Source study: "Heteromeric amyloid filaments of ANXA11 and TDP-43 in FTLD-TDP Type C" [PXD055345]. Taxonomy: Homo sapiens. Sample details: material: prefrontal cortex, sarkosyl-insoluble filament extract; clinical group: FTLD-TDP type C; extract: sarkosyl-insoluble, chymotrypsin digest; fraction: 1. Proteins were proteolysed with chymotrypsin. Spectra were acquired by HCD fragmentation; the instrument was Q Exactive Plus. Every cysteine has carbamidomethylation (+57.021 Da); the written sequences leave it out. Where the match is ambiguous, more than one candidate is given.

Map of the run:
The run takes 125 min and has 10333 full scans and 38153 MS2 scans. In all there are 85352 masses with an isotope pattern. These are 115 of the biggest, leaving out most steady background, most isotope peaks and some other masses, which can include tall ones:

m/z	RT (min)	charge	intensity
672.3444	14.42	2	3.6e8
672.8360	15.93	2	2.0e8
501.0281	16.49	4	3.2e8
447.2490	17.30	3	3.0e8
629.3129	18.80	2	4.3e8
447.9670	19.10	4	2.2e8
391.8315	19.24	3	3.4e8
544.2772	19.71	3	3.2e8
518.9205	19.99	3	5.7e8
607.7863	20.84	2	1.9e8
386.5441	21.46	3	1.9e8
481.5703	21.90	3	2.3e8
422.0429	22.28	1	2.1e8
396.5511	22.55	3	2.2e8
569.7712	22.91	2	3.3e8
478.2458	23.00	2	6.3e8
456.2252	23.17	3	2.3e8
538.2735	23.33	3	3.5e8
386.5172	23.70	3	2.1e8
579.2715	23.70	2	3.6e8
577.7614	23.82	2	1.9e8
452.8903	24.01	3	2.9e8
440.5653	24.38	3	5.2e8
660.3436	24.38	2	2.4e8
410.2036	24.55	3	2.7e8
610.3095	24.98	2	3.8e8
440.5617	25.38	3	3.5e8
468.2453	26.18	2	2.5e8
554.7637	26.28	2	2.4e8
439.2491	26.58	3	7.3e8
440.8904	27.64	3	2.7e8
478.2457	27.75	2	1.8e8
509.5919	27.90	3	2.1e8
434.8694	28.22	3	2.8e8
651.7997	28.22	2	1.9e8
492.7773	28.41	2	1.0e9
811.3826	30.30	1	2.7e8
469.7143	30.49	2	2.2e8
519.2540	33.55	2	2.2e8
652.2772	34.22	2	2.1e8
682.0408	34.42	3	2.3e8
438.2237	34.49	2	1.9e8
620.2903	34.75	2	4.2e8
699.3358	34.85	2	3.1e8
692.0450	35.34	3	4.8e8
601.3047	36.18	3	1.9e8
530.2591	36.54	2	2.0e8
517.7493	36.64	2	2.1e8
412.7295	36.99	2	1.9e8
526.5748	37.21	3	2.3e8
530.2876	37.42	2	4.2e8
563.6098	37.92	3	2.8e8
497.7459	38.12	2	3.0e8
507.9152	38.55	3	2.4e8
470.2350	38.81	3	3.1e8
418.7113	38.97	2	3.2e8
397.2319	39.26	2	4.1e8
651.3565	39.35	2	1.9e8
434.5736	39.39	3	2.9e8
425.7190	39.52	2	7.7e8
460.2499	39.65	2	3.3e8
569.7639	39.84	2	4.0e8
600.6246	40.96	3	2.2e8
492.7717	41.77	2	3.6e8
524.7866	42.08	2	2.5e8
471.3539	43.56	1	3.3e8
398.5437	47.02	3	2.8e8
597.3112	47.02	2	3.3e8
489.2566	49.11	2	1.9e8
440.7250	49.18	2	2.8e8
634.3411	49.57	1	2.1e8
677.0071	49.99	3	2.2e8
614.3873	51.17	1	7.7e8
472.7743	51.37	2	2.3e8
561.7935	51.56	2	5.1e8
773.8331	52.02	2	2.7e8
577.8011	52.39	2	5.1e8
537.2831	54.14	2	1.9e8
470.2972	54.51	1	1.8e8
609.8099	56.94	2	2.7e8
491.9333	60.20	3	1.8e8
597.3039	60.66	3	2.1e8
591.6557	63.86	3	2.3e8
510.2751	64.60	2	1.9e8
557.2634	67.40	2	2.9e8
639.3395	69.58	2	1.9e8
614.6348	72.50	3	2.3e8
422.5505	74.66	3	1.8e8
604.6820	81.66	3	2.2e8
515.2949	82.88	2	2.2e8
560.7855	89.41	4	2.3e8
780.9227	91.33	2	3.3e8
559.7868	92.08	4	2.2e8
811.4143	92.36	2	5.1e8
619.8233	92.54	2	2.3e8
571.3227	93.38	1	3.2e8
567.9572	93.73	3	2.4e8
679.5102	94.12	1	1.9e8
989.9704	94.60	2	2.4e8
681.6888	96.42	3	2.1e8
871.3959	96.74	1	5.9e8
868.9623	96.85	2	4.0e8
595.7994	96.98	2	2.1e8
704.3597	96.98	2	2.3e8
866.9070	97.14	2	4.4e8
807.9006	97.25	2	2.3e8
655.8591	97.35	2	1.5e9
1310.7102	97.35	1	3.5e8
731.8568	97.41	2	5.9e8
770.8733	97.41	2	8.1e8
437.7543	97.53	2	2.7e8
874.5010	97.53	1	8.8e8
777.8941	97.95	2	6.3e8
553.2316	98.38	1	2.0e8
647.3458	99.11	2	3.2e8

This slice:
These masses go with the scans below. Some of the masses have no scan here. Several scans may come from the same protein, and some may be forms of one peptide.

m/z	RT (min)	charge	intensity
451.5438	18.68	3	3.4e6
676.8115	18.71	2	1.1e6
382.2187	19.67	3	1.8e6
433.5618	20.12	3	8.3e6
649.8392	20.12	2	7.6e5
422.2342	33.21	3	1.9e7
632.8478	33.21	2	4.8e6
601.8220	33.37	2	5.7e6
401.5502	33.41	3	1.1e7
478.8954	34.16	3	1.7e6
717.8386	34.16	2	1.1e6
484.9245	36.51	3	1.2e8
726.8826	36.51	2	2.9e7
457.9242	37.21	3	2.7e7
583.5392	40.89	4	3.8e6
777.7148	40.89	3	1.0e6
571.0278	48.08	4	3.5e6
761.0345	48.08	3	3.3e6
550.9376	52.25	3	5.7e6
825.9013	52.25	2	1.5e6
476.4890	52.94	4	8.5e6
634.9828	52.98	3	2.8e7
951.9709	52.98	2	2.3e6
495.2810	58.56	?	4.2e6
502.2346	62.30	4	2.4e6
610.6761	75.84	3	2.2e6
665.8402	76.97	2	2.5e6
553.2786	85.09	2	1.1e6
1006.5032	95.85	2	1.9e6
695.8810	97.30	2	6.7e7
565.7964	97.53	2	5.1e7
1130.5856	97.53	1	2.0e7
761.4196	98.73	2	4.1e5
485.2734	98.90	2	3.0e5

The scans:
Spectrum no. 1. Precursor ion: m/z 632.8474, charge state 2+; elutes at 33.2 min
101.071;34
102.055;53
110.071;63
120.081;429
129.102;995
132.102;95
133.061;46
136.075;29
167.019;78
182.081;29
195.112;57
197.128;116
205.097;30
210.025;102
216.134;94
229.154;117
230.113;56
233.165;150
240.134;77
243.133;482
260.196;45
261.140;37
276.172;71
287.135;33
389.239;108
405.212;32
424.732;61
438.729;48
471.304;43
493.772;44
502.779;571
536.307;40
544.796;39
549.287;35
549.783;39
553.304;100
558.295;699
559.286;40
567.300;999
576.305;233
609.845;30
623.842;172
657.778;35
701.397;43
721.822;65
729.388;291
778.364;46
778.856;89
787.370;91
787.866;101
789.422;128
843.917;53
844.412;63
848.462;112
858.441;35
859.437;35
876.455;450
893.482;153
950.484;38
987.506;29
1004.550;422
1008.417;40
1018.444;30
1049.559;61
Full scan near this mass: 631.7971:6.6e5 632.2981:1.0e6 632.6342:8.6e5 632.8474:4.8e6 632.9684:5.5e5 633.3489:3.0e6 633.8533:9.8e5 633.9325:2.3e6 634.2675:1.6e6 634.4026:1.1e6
Possible sequences:
1. SKVREEFKEL, 99%
Interpreted peaks: immonium E (102.06) | immonium F (120.08) | y1+ (132.10) | b2+ (216.13) | y2-H2O+ (243.13) | internal-FK (276.17) | y3+ (389.24) | internal-EFK (405.21) | b7++ (438.73) | b4+ (471.30) | b8-H2O++ (493.77) | b8++ (502.78) | y4+ (536.31) | b9-H2O++ (558.30) | b9++ (567.30) | parent-H2O++ (623.84) | a6+ (701.40) | b6+ (729.39) | a7+ (848.46) | b7-H2O+ (858.44) | b7-NH3+ (859.44) | b7+ (876.46) | y7+ (950.48) | b8+ (1004.55) | y8+ (1049.56)

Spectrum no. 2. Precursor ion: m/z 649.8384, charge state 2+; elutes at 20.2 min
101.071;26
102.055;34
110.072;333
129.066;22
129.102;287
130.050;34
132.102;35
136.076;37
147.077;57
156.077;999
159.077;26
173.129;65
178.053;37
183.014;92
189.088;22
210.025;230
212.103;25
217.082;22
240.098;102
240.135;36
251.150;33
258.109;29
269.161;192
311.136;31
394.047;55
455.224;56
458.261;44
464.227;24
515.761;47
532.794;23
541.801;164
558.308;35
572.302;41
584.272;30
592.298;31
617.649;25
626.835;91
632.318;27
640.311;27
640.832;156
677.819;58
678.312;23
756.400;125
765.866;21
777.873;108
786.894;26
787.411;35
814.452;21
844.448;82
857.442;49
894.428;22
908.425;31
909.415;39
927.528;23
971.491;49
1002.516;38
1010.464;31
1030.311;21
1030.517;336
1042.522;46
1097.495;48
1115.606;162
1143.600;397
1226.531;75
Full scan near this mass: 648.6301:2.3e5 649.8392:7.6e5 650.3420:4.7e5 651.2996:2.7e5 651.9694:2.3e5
Possible sequences:
1. SEKRTLEGELH, 99%
Interpreted peaks: immonium E (102.06) | immonium H (110.07) | y1+ (156.08) | a2+ (189.09) | b2+ (217.08) | y2-H2O+ (251.15) | y2+ (269.16) | y4+ (455.22) | b9++ (515.76) | y9-H2O++ (532.79) | y9++ (541.80) | b10++ (572.30) | y5+ (584.27) | parent-H2O++ (640.83) | b7+ (844.45) | a9+ (1002.52) | b9+ (1030.52) | a10+ (1115.61) | b10+ (1143.60)

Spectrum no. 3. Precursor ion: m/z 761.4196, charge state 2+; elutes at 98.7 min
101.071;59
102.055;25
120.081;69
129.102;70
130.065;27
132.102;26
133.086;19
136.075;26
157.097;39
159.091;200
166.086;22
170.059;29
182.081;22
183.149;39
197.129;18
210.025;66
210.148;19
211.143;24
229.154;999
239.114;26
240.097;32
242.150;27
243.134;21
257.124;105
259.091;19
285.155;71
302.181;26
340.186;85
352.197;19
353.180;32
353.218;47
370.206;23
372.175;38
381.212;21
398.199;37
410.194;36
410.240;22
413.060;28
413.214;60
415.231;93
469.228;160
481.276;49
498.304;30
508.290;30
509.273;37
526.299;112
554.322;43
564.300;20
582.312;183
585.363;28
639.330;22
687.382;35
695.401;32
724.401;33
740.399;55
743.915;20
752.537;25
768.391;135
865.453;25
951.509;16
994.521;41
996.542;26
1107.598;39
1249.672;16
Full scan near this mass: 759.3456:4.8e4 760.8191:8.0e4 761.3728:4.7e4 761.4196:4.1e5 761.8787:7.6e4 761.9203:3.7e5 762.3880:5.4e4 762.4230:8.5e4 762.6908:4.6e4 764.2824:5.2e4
Possible sequences:
1. GVQQLPLEEIWPL, 99%
Interpreted peaks: immonium Q (101.07) | immonium E (102.06) | a2+ (129.10) | y1+ (132.10) | b2+ (157.10) | immonium W (159.09) | y2-H2O+ (211.14) | y2+ (229.15) | internal-QL (242.15) | internal-LE (243.13) | internal-QQ (257.12) | internal-EE (259.09) | b3+ (285.16) | internal-PLE (340.19) | internal-QQL (370.21) | internal-LEE (372.18) | b4+ (413.21) | y3+ (415.23) | internal-PLEE (469.23) | a5+ (498.30) | b5-H2O+ (508.29) | b5-NH3+ (509.27) | b5+ (526.30) | internal-PLEEI (582.31) | y6-H2O+ (768.39) | b9+ (994.52) | y8+ (996.54) | b10+ (1107.60)

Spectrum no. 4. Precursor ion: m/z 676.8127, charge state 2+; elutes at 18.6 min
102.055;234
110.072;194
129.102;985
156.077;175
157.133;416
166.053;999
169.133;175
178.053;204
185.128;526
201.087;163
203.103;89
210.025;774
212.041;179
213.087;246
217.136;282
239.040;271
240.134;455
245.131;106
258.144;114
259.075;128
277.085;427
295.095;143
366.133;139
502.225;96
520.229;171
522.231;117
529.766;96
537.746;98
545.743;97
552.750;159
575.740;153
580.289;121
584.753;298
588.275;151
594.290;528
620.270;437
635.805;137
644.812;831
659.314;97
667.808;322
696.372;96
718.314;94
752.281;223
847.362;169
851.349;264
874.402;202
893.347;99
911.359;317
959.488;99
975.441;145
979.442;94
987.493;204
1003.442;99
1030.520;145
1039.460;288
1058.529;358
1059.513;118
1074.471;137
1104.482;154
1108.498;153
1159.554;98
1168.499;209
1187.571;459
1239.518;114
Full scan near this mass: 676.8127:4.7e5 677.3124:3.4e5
Possible sequences:
1. LAEKEREMAEM(ox), 99%
Interpreted peaks: immonium E (102.06) | a2+ (157.13) | y1+ (166.05) | b2+ (185.13) | internal-AE (201.09) | internal-EK-H2O (240.13) | internal-EK (258.14) | y2-H2O+ (277.09) | y2+ (295.10) | y3+ (366.13) | y8++ (520.23) | b9++ (529.77) | y9-CH4SO++ (552.75) | y9++ (584.75) | y10-CH4SO++ (588.28) | b10++ (594.29) | y10++ (620.27) | parent-CH4SO++ (644.81) | parent-H2O++ (667.81) | y6-CH4SO+ (718.31) | y7-CH4SO+ (847.36) | y7-H2O+ (893.35) | y7+ (911.36) | b8+ (987.49) | y8+ (1039.46) | b9+ (1058.53) | y9+ (1168.50) | b10+ (1187.57)

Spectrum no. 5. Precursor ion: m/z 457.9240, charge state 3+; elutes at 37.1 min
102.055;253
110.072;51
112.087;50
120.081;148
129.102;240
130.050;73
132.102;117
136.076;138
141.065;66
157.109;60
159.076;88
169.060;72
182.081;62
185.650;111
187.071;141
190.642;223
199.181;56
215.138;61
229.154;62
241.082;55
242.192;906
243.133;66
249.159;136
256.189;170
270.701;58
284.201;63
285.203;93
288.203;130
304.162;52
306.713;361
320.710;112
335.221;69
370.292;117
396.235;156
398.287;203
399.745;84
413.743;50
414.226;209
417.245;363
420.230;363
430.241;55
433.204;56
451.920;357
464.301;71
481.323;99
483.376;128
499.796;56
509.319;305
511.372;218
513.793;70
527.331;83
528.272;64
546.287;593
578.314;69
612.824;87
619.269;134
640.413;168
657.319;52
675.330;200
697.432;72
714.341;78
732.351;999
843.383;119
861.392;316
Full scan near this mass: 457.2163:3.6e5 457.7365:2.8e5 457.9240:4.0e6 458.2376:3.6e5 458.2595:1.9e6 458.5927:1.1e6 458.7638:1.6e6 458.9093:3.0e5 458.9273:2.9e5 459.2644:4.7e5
Possible sequences:
1. RKLLEGEEERL, 99%
Interpreted peaks: immonium E (102.06) | immonium R-NH3 (112.09) | y1+ (132.10) | internal-EG-CO (159.08) | internal-EG-H2O (169.06) | internal-EG (187.07) | b3-H2O++ (190.64) | internal-LE-CO (215.14) | internal-LE (243.13) | b4++ (256.19) | b2+ (285.20) | y2+ (288.20) | b5++ (320.71) | a3+ (370.29) | b3+ (398.29) | b7++ (413.74) | y3+ (417.25) | parent-H2O+++ (451.92) | a4+ (483.38) | b4+ (511.37) | y4-H2O+ (528.27) | y4+ (546.29) | b5+ (640.41) | y5-H2O+ (657.32) | y5+ (675.33) | b6+ (697.43) | y6-H2O+ (714.34) | y6+ (732.35) | y7-H2O+ (843.38) | y7+ (861.39)

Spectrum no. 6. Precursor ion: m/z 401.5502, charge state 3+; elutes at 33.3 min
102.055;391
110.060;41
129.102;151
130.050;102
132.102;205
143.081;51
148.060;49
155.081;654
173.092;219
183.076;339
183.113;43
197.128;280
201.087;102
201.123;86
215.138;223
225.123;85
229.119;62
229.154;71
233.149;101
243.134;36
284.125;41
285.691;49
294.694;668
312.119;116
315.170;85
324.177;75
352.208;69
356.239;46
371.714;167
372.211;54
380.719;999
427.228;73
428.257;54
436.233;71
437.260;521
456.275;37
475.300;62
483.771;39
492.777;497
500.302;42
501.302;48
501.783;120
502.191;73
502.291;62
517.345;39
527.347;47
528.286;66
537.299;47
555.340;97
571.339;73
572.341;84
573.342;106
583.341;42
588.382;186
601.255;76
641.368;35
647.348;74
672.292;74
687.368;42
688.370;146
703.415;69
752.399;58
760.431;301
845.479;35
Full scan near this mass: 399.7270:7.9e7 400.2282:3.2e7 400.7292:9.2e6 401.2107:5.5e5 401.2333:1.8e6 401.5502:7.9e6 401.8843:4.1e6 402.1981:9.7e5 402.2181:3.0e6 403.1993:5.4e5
Possible sequences:
1. EAELGDARKTL, 99%
Interpreted peaks: a1+ (102.06) | y1+ (132.10) | a2+ (173.09) | b2-H2O+ (183.08) | b2+ (201.09) | y2-H2O+ (215.14) | internal-EL-H2O (225.12) | y2+ (233.15) | internal-EL (243.13) | y5-H2O++ (285.69) | y5++ (294.69) | b3-H2O+ (312.12) | y6++ (352.21) | internal-ARK (356.24) | y7-H2O++ (371.71) | y7++ (380.72) | y8-H2O++ (428.26) | y8++ (437.26) | y9-H2O++ (492.78) | y9++ (501.78) | y4+ (517.35) | y10++ (537.30) | y5+ (588.38) | y6+ (703.42) | y7+ (760.43)

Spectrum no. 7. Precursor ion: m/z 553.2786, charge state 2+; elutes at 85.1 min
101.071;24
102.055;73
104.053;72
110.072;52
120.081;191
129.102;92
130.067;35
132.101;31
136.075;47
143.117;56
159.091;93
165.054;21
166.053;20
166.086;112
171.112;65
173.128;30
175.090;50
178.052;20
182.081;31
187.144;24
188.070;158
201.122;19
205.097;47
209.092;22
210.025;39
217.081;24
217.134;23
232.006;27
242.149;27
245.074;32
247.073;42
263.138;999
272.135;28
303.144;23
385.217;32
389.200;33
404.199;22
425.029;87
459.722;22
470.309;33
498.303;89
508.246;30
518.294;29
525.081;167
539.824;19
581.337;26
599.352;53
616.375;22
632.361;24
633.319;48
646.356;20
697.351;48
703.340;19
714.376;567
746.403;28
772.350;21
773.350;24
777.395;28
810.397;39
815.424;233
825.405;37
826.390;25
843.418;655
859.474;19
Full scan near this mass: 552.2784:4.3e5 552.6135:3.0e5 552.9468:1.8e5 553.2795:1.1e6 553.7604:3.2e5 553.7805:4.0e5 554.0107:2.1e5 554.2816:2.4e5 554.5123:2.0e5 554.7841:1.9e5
Possible sequences:
1. RDLLTDEPF, 99%
Interpreted peaks: immonium E (102.06) | immonium F (120.08) | y1+ (166.09) | internal-TD (217.08) | internal-DE (245.07) | y2+ (263.14) | b2+ (272.14) | b3+ (385.22) | a4+ (470.31) | b4+ (498.30) | b5-H2O+ (581.34) | b5+ (599.35) | b6-NH3+ (697.35) | b6+ (714.38) | a7+ (815.42) | b7-H2O+ (825.41) | b7-NH3+ (826.39) | b7+ (843.42)

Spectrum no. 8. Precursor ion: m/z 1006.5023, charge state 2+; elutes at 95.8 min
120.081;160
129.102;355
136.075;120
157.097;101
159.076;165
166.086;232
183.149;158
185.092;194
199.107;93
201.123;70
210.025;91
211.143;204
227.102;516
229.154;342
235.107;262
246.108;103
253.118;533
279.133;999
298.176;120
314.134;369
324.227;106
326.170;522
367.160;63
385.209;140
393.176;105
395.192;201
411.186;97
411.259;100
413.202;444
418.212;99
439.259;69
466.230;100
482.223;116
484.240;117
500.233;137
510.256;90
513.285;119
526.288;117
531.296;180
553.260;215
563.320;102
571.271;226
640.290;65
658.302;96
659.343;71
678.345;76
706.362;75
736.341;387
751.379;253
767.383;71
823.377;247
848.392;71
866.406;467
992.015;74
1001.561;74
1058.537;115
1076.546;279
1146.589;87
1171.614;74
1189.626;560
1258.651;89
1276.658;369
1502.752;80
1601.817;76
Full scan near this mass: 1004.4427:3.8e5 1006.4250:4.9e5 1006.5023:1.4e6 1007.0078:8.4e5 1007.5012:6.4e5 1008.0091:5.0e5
Possible sequences:
1. GMKTIGYDPIISPEVSASF, 99%
Interpreted peaks: immonium F (120.08) | immonium Y (136.08) | internal-SP-CO (157.10) | internal-SA (159.08) | y1+ (166.09) | internal-PI-CO (183.15) | internal-SP (185.09) | internal-PE-CO (199.11) | internal-IS (201.12) | internal-PI (211.14) | internal-PE (227.10) | y2-H2O+ (235.11) | internal-SAS (246.11) | y2+ (253.12) | internal-ISP (298.18) | internal-SPE (314.13) | internal-PII (324.23) | internal-DPI (326.17) | y4-H2O+ (393.18) | y4+ (411.19) | internal-PIIS (411.26) | internal-SPEV (413.20) | b4+ (418.21) | internal-PEVSA (484.24) | y5+ (510.26) | b5-H2O+ (513.29) | b5+ (531.30) | internal-PEVSAS (571.27) | y7+ (736.34) | b7+ (751.38) | y8+ (823.38) | b8-H2O+ (848.39) | b8+ (866.41) | b10-H2O+ (1058.54) | b10+ (1076.55) | b11-H2O+ (1171.61) | b11+ (1189.63) | b12-H2O+ (1258.65) | b12+ (1276.66) | b14+ (1502.75) | b15+ (1601.82)

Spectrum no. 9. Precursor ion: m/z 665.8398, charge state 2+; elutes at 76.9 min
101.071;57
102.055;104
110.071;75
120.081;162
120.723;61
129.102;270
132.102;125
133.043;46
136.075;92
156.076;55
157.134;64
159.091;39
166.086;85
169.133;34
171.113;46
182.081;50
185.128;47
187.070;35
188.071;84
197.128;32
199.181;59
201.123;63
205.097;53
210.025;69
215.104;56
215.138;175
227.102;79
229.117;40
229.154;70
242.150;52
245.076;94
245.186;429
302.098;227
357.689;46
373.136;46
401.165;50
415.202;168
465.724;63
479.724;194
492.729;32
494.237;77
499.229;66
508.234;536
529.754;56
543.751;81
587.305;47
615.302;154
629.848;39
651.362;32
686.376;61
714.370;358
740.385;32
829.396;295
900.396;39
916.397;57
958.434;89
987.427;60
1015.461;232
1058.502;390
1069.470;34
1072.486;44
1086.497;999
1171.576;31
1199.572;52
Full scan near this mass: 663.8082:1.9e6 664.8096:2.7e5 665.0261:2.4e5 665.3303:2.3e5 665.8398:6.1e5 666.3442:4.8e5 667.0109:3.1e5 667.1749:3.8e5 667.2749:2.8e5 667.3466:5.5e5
Possible sequences:
1. CARGGIVDEGALL, 99%
Interpreted peaks: immonium E (102.06) | y1+ (132.10) | a1+ (133.04) | internal-AL-CO (157.13) | internal-GI (171.11) | internal-AL (185.13) | internal-EG (187.07) | internal-VD (215.10) | internal-GAL (242.15) | internal-DE (245.08) | y2+ (245.19) | internal-DEG (302.10) | b7++ (357.69) | internal-DEGA (373.14) | internal-VDEG (401.17) | b8++ (415.20) | b9++ (479.72) | b10-H2O++ (499.23) | b10++ (508.23) | b11++ (543.75) | a6+ (587.31) | b6+ (615.30) | a7+ (686.38) | b7+ (714.37) | b8+ (829.40) | b9+ (958.43) | b10+ (1015.46) | a11+ (1058.50) | b11-NH3+ (1069.47) | b11+ (1086.50) | b12+ (1199.57)

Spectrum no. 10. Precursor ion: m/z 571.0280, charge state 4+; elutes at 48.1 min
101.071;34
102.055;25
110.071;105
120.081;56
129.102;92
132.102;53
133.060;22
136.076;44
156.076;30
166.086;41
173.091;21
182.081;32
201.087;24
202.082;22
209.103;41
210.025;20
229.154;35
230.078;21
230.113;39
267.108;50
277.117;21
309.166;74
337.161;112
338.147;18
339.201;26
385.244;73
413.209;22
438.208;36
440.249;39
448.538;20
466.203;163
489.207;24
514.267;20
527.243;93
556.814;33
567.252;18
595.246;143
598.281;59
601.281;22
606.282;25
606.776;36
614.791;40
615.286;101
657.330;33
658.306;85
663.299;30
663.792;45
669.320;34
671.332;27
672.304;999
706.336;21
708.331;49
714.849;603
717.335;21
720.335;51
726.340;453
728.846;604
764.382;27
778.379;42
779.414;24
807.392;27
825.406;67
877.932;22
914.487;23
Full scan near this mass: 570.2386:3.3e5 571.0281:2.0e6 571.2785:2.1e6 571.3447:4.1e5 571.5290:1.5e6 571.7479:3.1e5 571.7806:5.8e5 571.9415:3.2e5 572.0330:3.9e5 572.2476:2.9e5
Possible sequences:
1. DNARQSAERNSNLVGAAHEEL, 99%
Interpreted peaks: immonium Q (101.07) | immonium E (102.06) | immonium H (110.07) | y1+ (132.10) | internal-AE-CO (173.09) | internal-AE (201.09) | a2+ (202.08) | internal-AH (209.10) | b2+ (230.08) | internal-HE (267.11) | internal-GAAH (337.16) | internal-AHE (338.15) | y8++ (413.21) | b12+++ (448.54) | y4+ (527.24) | y5+ (598.28) | b11-H2O++ (606.28) | b11-NH3++ (606.78) | b11++ (615.29) | b12-H2O++ (663.30) | b12-NH3++ (663.79) | y6+ (669.32) | b6+ (672.30) | y7-H2O+ (708.33) | b20+++ (717.34) | b13-NH3++ (720.34) | y7+ (726.34) | b13++ (728.85) | b14++ (778.38) | y8-H2O+ (807.39) | y8+ (825.41) | b17++ (877.93)

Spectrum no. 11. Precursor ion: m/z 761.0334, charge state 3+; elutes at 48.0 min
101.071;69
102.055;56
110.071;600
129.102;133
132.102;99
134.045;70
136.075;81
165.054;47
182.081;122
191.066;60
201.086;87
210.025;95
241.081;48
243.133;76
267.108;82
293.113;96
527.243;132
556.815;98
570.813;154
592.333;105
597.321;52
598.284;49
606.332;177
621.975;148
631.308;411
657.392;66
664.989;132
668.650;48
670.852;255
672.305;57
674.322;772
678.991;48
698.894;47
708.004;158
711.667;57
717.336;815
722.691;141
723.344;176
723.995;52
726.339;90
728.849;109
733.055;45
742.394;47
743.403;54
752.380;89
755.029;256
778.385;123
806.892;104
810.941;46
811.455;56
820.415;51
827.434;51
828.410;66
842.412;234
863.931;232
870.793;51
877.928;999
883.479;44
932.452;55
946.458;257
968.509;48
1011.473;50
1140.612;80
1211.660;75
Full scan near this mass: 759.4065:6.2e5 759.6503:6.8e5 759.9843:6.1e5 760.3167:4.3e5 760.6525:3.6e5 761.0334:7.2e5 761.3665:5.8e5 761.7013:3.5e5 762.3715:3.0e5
Same neutral mass as scan 10, at another charge and at about the same time. Recurring here: scan 10's b6+, b13++, b14++, b17++, y1+, y4+, y5+ and y7+.
Possible sequences:
1. DNARQSAERNSNLVGAAHEEL, 90%
Interpreted peaks: immonium Q (101.07) | immonium E (102.06) | immonium H (110.07) | y1+ (132.10) | y2-H2O+ (243.13) | y4+ (527.24) | y5+ (598.28) | b6+ (672.31) | y20+++ (722.69) | y7+ (726.34) | b13++ (728.85) | parent-H2O+++ (755.03) | b14++ (778.39) | b15++ (806.89) | b16++ (842.41) | b17++ (877.93) | b18++ (946.46)

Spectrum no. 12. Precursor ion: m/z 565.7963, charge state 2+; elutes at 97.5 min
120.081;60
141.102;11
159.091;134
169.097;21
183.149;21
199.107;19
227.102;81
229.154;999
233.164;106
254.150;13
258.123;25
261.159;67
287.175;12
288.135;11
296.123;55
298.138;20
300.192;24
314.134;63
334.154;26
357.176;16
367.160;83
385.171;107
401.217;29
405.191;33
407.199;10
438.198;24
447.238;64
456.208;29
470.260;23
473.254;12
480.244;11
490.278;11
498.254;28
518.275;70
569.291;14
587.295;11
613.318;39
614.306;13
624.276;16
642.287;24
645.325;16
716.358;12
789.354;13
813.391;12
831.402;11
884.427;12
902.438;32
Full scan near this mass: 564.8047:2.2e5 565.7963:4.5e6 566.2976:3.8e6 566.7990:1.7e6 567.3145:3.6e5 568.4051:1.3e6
Possible sequences:
1. IFWAPESAPL, 99%
Interpreted peaks: immonium F (120.08) | internal-AP-CO (141.10) | immonium W (159.09) | internal-AP (169.10) | internal-PE-CO (199.11) | internal-PE (227.10) | y2+ (229.15) | a2+ (233.16) | internal-WA (258.12) | b2+ (261.16) | internal-PES-H2O (296.12) | internal-APE (298.14) | y3+ (300.19) | internal-PES (314.13) | internal-FW (334.15) | internal-APES (385.17) | internal-FWA (405.19) | b3+ (447.24) | a4+ (490.28) | y5-H2O+ (498.25) | b4+ (518.28) | y6+ (613.32) | b7-H2O+ (813.39) | b7+ (831.40) | b8-H2O+ (884.43) | b8+ (902.44)

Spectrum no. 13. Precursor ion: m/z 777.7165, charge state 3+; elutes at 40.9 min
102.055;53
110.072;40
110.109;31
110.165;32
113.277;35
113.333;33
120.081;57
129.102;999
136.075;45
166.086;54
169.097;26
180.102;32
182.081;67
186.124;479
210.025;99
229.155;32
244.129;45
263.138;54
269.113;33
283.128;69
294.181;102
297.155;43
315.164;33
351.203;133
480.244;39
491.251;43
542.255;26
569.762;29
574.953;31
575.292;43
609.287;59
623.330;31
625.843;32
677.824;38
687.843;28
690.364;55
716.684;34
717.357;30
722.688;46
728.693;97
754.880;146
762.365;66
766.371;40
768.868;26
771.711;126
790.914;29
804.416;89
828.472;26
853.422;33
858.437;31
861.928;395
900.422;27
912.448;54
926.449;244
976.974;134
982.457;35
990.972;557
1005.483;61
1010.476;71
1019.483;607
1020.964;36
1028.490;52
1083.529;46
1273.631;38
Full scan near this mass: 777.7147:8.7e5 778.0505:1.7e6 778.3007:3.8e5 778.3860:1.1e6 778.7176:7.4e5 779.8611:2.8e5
Possible sequences:
1. SQHARTSGRVAVEEVDEEGKF, 99%
Interpreted peaks: immonium E (102.06) | immonium H (110.07) | immonium F (120.08) | y1+ (166.09) | internal-GK (186.12) | y2+ (294.18) | internal-EGK-H2O (297.16) | internal-EGK (315.16) | y3+ (351.20) | y4+ (480.24) | b9++ (491.25) | y5+ (609.29) | b12++ (625.84) | b13++ (690.36) | b14++ (754.88) | parent-H2O+++ (771.71) | b15++ (804.42) | b16-NH3++ (853.42) | b16++ (861.93) | b17++ (926.45) | b18-NH3++ (982.46) | b18++ (990.97) | b19-H2O++ (1010.48) | b19++ (1019.48) | b20++ (1083.53)

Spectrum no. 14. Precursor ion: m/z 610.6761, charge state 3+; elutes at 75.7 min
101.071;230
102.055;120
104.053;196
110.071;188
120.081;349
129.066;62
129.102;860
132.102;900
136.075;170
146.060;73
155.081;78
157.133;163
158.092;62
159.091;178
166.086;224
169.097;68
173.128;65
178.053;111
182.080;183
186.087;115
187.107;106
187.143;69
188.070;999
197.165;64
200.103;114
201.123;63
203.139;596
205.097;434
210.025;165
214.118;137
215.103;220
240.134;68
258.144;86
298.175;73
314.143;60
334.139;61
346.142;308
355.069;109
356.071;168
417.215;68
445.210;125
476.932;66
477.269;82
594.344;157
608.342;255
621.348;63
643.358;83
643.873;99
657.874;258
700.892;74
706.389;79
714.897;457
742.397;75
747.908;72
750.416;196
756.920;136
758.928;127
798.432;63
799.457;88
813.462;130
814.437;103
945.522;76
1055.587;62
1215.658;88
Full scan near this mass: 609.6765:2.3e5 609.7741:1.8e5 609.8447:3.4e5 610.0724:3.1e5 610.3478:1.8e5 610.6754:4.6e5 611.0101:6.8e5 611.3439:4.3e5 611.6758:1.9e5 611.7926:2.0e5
Possible sequences:
1. VDMVKGKSLTGVVNAQAL, 99%
Interpreted peaks: immonium Q (101.07) | immonium M (104.05) | y1+ (132.10) | a2+ (187.11) | y2+ (203.14) | b2+ (215.10) | internal-TGV-H2O (240.13) | internal-TGV (258.14) | internal-NAQ (314.14) | b3+ (346.14) | a4+ (417.22) | b4+ (445.21) | b12++ (608.34) | b13++ (657.87) | b14-NH3++ (706.39) | b14++ (714.90) | b15++ (750.42) | y16-H2O++ (799.46) | b16++ (814.44)

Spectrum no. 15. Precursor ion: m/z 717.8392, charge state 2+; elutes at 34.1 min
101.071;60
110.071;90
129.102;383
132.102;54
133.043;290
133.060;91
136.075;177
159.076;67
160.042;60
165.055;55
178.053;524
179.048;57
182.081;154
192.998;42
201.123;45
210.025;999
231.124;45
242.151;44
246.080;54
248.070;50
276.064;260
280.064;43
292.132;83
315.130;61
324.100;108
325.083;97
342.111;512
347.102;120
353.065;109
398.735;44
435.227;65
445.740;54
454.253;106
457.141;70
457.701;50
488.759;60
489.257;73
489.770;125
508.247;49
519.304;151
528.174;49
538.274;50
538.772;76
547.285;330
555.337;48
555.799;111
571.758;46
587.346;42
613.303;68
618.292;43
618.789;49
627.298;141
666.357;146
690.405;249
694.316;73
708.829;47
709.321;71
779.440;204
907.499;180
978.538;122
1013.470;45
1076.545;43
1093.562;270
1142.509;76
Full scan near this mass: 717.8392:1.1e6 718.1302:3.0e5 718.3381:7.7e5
Possible sequences:
1. TGIKHELQAN(deam)CY, 99%
Interpreted peaks: immonium Q (101.07) | immonium H (110.07) | immonium C(cam) (133.04) | immonium Y (136.08) | b2+ (159.08) | y1+ (182.08) | internal-LQ (242.15) | internal-N(deam)C-CO (248.07) | internal-N(deam)C (276.06) | internal-QAN(deam) (315.13) | y2-H2O+ (324.10) | y2+ (342.11) | internal-AN(deam)C (347.10) | b8-NH3++ (445.74) | b8++ (454.25) | y3+ (457.14) | b9++ (489.77) | internal-HELQ (508.25) | b5-H2O+ (519.30) | y4+ (528.17) | b10-H2O++ (538.27) | b10-NH3++ (538.77) | b10++ (547.29) | b11-H2O++ (618.29) | b11-NH3++ (618.79) | b11++ (627.30) | b6+ (666.36) | parent-H2O++ (708.83) | parent-NH3++ (709.32) | b7+ (779.44) | b8+ (907.50) | b9+ (978.54) | b10-NH3+ (1076.55) | b10+ (1093.56)

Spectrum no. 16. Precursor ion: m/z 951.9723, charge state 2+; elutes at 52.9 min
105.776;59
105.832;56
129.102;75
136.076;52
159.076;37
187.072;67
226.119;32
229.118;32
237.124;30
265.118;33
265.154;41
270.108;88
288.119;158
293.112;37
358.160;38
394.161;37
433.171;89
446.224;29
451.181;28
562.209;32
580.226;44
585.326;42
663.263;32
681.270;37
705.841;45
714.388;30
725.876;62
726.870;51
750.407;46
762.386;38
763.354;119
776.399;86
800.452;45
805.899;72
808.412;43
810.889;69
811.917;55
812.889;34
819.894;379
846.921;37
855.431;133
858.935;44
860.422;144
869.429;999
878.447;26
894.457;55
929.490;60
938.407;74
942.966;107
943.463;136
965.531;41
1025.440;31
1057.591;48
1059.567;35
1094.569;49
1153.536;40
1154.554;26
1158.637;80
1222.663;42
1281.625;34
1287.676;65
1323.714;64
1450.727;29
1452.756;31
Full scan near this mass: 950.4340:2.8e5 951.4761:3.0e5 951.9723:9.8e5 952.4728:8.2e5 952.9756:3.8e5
Possible sequences:
1. DATYETKESKKEDLVF, 99%
Interpreted peaks: immonium Y (136.08) | a2+ (159.08) | b2+ (187.07) | internal-DL (229.12) | internal-TY-CO (237.12) | internal-TY (265.12) | y2+ (265.15) | b3-H2O+ (270.11) | b3+ (288.12) | internal-YE (293.11) | internal-EDL (358.16) | internal-TYE (394.16) | b4-H2O+ (433.17) | internal-TKES (446.22) | b4+ (451.18) | b5-H2O+ (562.21) | b5+ (580.23) | b6-H2O+ (663.26) | b6+ (681.27) | b12++ (705.84) | y6+ (750.41) | b13++ (763.35) | y13++ (808.41) | b14-H2O++ (810.89) | b14++ (819.89) | y14++ (858.94) | b15-H2O++ (860.42) | b15++ (869.43) | y15++ (894.46) | b8+ (938.41) | parent-H2O++ (942.97) | parent-NH3++ (943.46) | y8+ (965.53) | b9+ (1025.44) | y9+ (1094.57) | b10+ (1153.54) | y10+ (1222.66) | b11+ (1281.63) | y11+ (1323.71) | y12+ (1452.76)

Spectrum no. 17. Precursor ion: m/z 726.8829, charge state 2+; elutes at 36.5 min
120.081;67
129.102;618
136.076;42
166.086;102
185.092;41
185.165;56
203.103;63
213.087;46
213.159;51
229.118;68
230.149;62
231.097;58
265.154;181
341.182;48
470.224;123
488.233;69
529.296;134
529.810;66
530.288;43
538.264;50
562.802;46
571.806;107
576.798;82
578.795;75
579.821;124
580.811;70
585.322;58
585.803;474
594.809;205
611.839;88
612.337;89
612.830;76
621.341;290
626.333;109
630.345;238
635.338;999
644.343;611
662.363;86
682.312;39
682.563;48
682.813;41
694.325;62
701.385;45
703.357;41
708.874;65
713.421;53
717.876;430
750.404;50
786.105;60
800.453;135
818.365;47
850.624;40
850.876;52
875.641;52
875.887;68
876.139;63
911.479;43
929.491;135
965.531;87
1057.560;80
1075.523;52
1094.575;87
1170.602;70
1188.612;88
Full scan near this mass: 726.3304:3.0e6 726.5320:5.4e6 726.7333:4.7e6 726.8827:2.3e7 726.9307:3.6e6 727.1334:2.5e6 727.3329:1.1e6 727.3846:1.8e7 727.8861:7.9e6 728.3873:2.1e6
Relative to scan 16, the neutral mass is about 450.18 Da lighter. Recurring here: that scan's y2+, y6+, y8+ and y9+. Shifted by that mass, divided by the ion's charge: scan 16's b6+ to 231.10 (b2+ here), b8+ to 488.23 (b4+ here), b10+ to 703.36 (b6+ here), b13++ to 538.26 (b9++ here), b14++ to 594.81 (b10++ here).
Possible sequences:
1. ETKESKKEDLVF, 99%
Interpreted peaks: immonium F (120.08) | y1+ (166.09) | internal-LV-CO (185.17) | a2+ (203.10) | b2-H2O+ (213.09) | internal-LV (213.16) | internal-DL (229.12) | internal-TK (230.15) | b2+ (231.10) | y2+ (265.15) | b3-H2O+ (341.18) | b4-H2O+ (470.22) | b4+ (488.23) | b9++ (538.26) | b10-H2O++ (585.80) | b10++ (594.81) | y10++ (611.84) | y10++ M+1 (612.34) | b11-H2O++ (635.34) | b11++ (644.34) | y11++ (662.36) | b6+ (703.36) | parent-H2O++ (717.88) | y6+ (750.40) | y8+ (965.53) | b9+ (1075.52) | y9+ (1094.58) | b10-H2O+ (1170.60) | b10+ (1188.61)

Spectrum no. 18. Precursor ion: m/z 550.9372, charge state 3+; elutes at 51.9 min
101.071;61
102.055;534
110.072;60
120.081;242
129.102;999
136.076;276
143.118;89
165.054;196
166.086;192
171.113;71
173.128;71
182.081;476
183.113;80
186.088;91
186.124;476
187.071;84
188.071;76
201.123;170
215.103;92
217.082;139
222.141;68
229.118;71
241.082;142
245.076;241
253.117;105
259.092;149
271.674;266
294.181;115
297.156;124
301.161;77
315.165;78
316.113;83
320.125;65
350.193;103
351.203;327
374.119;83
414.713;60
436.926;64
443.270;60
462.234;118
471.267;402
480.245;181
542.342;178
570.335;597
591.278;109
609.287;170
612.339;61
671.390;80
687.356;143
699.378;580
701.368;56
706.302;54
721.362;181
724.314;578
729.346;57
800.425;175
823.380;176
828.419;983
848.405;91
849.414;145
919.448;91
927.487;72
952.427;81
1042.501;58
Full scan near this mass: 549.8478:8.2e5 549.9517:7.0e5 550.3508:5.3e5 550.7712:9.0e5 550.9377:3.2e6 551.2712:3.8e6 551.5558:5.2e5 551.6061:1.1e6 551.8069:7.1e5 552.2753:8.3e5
Relative to scan 13, the neutral mass is about 680.34 Da lighter. The peaks in common include that scan's y1+, y2+, y3+, y4+ and y5+. Moved by the same mass, divided by the ion's charge: scan 13's b13++ to 350.19 (b7++ here), b14++ to 414.71 (b8++ here).
Possible sequences:
1. SGRVAVEEVDEEGKF, 99%
Interpreted peaks: immonium E (102.06) | immonium F (120.08) | internal-VA-CO (143.12) | y1+ (166.09) | internal-VA (171.11) | internal-GK (186.12) | internal-EG (187.07) | internal-VE-CO (201.12) | internal-VD (215.10) | internal-DE-CO (217.08) | internal-VE (229.12) | internal-EE-H2O (241.08) | internal-DE (245.08) | internal-EE (259.09) | y2+ (294.18) | internal-EGK-H2O (297.16) | b3+ (301.16) | internal-EGK (315.17) | internal-EEG (316.11) | b7++ (350.19) | y3+ (351.20) | internal-DEE (374.12) | b8++ (414.71) | a5+ (443.27) | y4-H2O+ (462.23) | b5+ (471.27) | y4+ (480.25) | a6+ (542.34) | b6+ (570.34) | y5-H2O+ (591.28) | y5+ (609.29) | b7+ (699.38) | y6-H2O+ (706.30) | y6+ (724.31) | a8+ (800.43) | y7+ (823.38) | b8+ (828.42) | b9+ (927.49) | y8+ (952.43)

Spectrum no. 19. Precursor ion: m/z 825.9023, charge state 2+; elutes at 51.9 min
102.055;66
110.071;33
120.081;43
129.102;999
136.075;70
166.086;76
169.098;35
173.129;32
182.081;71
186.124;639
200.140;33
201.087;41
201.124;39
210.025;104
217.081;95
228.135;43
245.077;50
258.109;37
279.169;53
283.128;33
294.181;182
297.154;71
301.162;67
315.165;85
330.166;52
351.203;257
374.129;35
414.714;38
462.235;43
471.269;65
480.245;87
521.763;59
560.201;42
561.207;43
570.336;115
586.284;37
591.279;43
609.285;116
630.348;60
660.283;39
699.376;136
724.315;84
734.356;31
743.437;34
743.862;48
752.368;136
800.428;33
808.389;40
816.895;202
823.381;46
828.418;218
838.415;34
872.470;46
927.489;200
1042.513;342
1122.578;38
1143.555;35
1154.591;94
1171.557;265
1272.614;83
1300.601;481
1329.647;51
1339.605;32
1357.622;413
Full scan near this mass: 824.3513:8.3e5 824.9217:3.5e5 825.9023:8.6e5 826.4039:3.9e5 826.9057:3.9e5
Same neutral mass as scan 18, in a different charge state and at about the same time. Shared peaks include that scan's b9+, y1+, y2+, y3+, y4+, y5+, y6+ and y7+.
Possible sequences:
1. SGRVAVEEVDEEGKF, 99%
Interpreted peaks: immonium E (102.06) | immonium F (120.08) | y1+ (166.09) | internal-GK (186.12) | internal-DE-CO (217.08) | internal-DE (245.08) | y2+ (294.18) | internal-EGK-H2O (297.15) | b3+ (301.16) | internal-EGK (315.17) | y3+ (351.20) | b8++ (414.71) | y4-H2O+ (462.24) | b5+ (471.27) | y4+ (480.25) | b10++ (521.76) | b6+ (570.34) | b11++ (586.28) | y5-H2O+ (591.28) | y5+ (609.29) | b7+ (699.38) | y6+ (724.32) | b14-H2O++ (734.36) | a8+ (800.43) | parent-H2O++ (816.90) | y7+ (823.38) | b8+ (828.42) | b9+ (927.49) | b10+ (1042.51) | a11+ (1143.56) | b11+ (1171.56) | b12+ (1300.60) | b13-H2O+ (1339.61) | b13+ (1357.62)

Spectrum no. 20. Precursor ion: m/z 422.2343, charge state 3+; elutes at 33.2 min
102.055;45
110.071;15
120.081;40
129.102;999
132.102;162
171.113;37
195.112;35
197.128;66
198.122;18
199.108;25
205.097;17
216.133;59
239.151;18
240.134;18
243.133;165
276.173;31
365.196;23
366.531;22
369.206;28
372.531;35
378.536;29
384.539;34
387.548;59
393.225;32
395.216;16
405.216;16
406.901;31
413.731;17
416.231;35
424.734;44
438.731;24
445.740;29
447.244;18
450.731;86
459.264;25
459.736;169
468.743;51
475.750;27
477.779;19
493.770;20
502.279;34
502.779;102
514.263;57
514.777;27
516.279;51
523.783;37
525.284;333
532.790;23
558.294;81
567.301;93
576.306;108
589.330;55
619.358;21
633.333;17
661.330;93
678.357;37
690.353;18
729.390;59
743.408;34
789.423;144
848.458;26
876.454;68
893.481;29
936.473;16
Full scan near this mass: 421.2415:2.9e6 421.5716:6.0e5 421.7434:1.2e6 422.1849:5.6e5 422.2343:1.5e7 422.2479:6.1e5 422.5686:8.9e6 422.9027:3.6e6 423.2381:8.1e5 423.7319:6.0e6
Same neutral mass as scan 1, in a different charge state and at about the same time. Recurring here: that scan's b2+, b6+, b7+, b7++, b8++, b9++ and y1+.
Possible sequences:
1. SKVREEFKEL, 99%
Interpreted peaks: immonium E (102.06) | immonium F (120.08) | y1+ (132.10) | b2-H2O+ (198.12) | b2-NH3+ (199.11) | b2+ (216.13) | y2-H2O+ (243.13) | b6++ (365.20) | y9+++ (393.23) | parent-H2O+++ (416.23) | b7++ (438.73) | y7++ (475.75) | b8-H2O++ (493.77) | b8++ (502.78) | internal-VREE (514.26) | y8-H2O++ (516.28) | y8++ (525.28) | b9-H2O++ (558.29) | b9++ (567.30) | y9++ (589.33) | b6+ (729.39) | a7+ (848.46) | b7+ (876.45)

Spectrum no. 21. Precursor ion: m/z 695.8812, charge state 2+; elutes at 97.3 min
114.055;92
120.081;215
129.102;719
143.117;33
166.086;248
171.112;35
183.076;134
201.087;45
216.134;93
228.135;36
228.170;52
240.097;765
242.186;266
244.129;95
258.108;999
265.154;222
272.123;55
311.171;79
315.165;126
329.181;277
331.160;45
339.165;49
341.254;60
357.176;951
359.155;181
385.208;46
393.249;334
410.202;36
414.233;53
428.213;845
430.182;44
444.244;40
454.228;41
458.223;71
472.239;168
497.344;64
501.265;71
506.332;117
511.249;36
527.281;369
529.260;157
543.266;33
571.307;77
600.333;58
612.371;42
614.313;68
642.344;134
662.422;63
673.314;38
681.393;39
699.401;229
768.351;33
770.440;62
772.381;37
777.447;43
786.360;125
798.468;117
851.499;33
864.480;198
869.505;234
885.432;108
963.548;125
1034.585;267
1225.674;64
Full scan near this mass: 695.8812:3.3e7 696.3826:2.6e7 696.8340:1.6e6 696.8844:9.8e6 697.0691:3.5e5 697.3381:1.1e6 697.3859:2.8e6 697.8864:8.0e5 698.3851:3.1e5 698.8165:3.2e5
Possible sequences:
1. (ac)-ASGVAVSDGVIKVF, 99%
Interpreted peaks: b1+ (114.06) | immonium F (120.08) | internal-VA-CO (143.12) | y1+ (166.09) | internal-VA (171.11) | b2-H2O+ (183.08) | b2+ (201.09) | internal-GVA (228.14) | internal-KV (228.17) | b3-H2O+ (240.10) | internal-IK (242.19) | internal-SGV (244.13) | b3+ (258.11) | y2+ (265.15) | internal-DGV (272.12) | internal-SGVA (315.17) | a4+ (329.18) | b4-H2O+ (339.17) | internal-VIK (341.25) | b4+ (357.18) | internal-VSDG (359.16) | internal-DGVI (385.21) | y3+ (393.25) | b5-H2O+ (410.20) | b5+ (428.21) | y4+ (506.33) | b6+ (527.28) | b7+ (614.31) | y6+ (662.42) | b9-H2O+ (768.35) | y7+ (777.45) | b9+ (786.36) | y8+ (864.48) | b10+ (885.43) | y9+ (963.55) | y10+ (1034.59) | b13+ (1225.67)

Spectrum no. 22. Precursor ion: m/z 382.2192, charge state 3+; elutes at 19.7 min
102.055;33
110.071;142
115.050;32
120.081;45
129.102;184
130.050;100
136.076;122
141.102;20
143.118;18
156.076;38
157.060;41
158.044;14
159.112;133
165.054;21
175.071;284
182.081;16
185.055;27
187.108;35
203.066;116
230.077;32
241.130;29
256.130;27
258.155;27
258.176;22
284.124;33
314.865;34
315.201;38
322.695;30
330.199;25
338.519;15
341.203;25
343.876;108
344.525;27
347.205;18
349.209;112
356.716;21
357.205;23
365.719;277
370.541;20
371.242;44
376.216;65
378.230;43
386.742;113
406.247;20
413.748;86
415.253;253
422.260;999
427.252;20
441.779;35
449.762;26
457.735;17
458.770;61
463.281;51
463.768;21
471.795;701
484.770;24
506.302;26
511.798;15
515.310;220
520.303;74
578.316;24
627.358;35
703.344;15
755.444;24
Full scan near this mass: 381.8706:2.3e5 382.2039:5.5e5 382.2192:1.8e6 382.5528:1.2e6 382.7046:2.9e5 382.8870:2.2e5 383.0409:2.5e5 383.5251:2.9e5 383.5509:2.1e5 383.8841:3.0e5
Possible sequences:
1. DSVAKERARL, 99%
Interpreted peaks: immonium E (102.06) | internal-SV-CO (159.11) | a2+ (175.07) | b2-H2O+ (185.06) | internal-SV (187.11) | b2+ (203.07) | y4++ (258.18) | b3-H2O+ (284.12) | y8+++ (314.87) | y8+++ M+1 (315.20) | y5++ (322.70) | y9+++ (343.88) | parent-H2O+++ (376.22) | y6-NH3++ (378.23) | y6++ (386.74) | y7-NH3++ (413.75) | y7++ (422.26) | y8-NH3++ (463.28) | y8++ (471.80) | y9-H2O++ (506.30) | y9++ (515.31) | y5-NH3+ (627.36) | y6-NH3+ (755.44)

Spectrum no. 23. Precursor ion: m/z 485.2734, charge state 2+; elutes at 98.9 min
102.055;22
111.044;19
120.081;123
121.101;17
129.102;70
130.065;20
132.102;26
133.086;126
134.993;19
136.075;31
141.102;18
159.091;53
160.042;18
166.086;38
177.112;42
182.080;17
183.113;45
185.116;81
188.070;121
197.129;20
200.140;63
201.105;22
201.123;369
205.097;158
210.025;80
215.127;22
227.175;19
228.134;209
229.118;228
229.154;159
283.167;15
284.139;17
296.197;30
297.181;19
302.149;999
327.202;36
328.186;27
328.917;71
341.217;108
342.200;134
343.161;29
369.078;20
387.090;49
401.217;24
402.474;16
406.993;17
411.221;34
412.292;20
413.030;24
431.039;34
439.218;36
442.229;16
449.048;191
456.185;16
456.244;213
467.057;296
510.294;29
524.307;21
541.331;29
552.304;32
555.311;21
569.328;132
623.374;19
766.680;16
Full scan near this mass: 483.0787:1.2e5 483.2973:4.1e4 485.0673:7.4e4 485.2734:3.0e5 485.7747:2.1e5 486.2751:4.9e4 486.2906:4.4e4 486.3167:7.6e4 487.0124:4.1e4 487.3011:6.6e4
Possible sequences:
1. DLLNIVPW, 99%
Interpreted peaks: immonium W (159.09) | internal-VP (197.13) | internal-LN-CO (200.14) | a2+ (201.12) | y1+ (205.10) | internal-LL (227.18) | internal-LN (228.13) | b2+ (229.12) | y2-H2O+ (284.14) | y2+ (302.15) | internal-NIV (327.20) | internal-LLN (341.22) | b3+ (342.20) | y3+ (401.22) | b4-NH3+ (439.22) | b4+ (456.24) | a5+ (541.33) | b5-NH3+ (552.30) | b5+ (569.33)

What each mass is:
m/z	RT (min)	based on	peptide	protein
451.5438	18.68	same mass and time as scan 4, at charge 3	LAEKEREMAEM(ox)	LMNA
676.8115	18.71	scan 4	LAEKEREMAEM(ox)	LMNA
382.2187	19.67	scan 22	DSVAKERARL	LMNA
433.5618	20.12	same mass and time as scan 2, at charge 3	SEKRTLEGELH	LMNA
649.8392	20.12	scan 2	SEKRTLEGELH	LMNA
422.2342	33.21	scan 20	SKVREEFKEL	LMNA
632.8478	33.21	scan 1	SKVREEFKEL	LMNA
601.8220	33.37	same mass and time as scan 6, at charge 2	EAELGDARKTL	LMNA
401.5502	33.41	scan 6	EAELGDARKTL	LMNA
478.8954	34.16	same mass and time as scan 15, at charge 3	TGIKHELQAN(deam)CY	CFL1
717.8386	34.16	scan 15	TGIKHELQAN(deam)CY	CFL1
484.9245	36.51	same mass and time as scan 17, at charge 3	ETKESKKEDLVF	CFL1 (or a close relative)
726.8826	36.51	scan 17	ETKESKKEDLVF	CFL1 (or a close relative)
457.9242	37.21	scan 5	RKLLEGEEERL	LMNA (or a close relative)
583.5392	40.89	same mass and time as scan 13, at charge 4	SQHARTSGRVAVEEVDEEGKF	LMNA
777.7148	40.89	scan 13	SQHARTSGRVAVEEVDEEGKF	LMNA
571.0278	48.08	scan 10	DNARQSAERNSNLVGAAHEEL	LMNA
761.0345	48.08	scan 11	DNARQSAERNSNLVGAAHEEL	LMNA
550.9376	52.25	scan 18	SGRVAVEEVDEEGKF	LMNA
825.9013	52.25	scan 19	SGRVAVEEVDEEGKF	LMNA
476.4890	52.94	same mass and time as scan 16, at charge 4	DATYETKESKKEDLVF	CFL1 (or a close relative)
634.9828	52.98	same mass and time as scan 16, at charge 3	DATYETKESKKEDLVF	CFL1 (or a close relative)
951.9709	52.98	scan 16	DATYETKESKKEDLVF	CFL1 (or a close relative)
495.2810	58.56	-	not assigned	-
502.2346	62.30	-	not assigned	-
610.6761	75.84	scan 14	VDMVKGKSLTGVVNAQAL	PHGDH
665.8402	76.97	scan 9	CARGGIVDEGALL	PHGDH
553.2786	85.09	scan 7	RDLLTDEPF	PPIL2
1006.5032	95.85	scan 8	GMKTIGYDPIISPEVSASF	PHGDH
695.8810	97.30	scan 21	(ac)-ASGVAVSDGVIKVF	CFL1
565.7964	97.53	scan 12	IFWAPESAPL	CFL1 (or a close relative)
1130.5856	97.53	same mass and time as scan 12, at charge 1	IFWAPESAPL	CFL1 (or a close relative)
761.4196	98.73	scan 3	GVQQLPLEEIWPL	PHGDH
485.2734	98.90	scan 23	DLLNIVPW	PPIL2

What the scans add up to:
- Scans 1, 2, 4, 5, 6, 10, 11, 13, 18, 19, 20 and 22: 9 peptides of Prelamin-A/C (LMNA, P02545). These scans cover residues 82-102, 107-116, 153-163, 272-292, 338-348, 377-387 and 431-451 of its 664 residues. 1 of the peptides could also come from a close relative.
- Scans 3, 8, 9 and 14: 4 peptides of D-3-phosphoglycerate dehydrogenase (PHGDH, O43175). These scans cover residues 168-199, 234-246 and 304-321 of its 533 residues.
- Scans 7 and 23: 2 peptides of RING-type E3 ubiquitin-protein ligase PPIL2 (PPIL2, Q13356). These scans cover residues 62-69 and 142-150 of its 520 residues.
- Scans 12, 15, 16, 17 and 21: 5 peptides of Cofilin-1 (CFL1, P23528). These scans cover residues 2-15, 86-111 and 129-140 of its 166 residues. 3 of the peptides could also come from a close relative.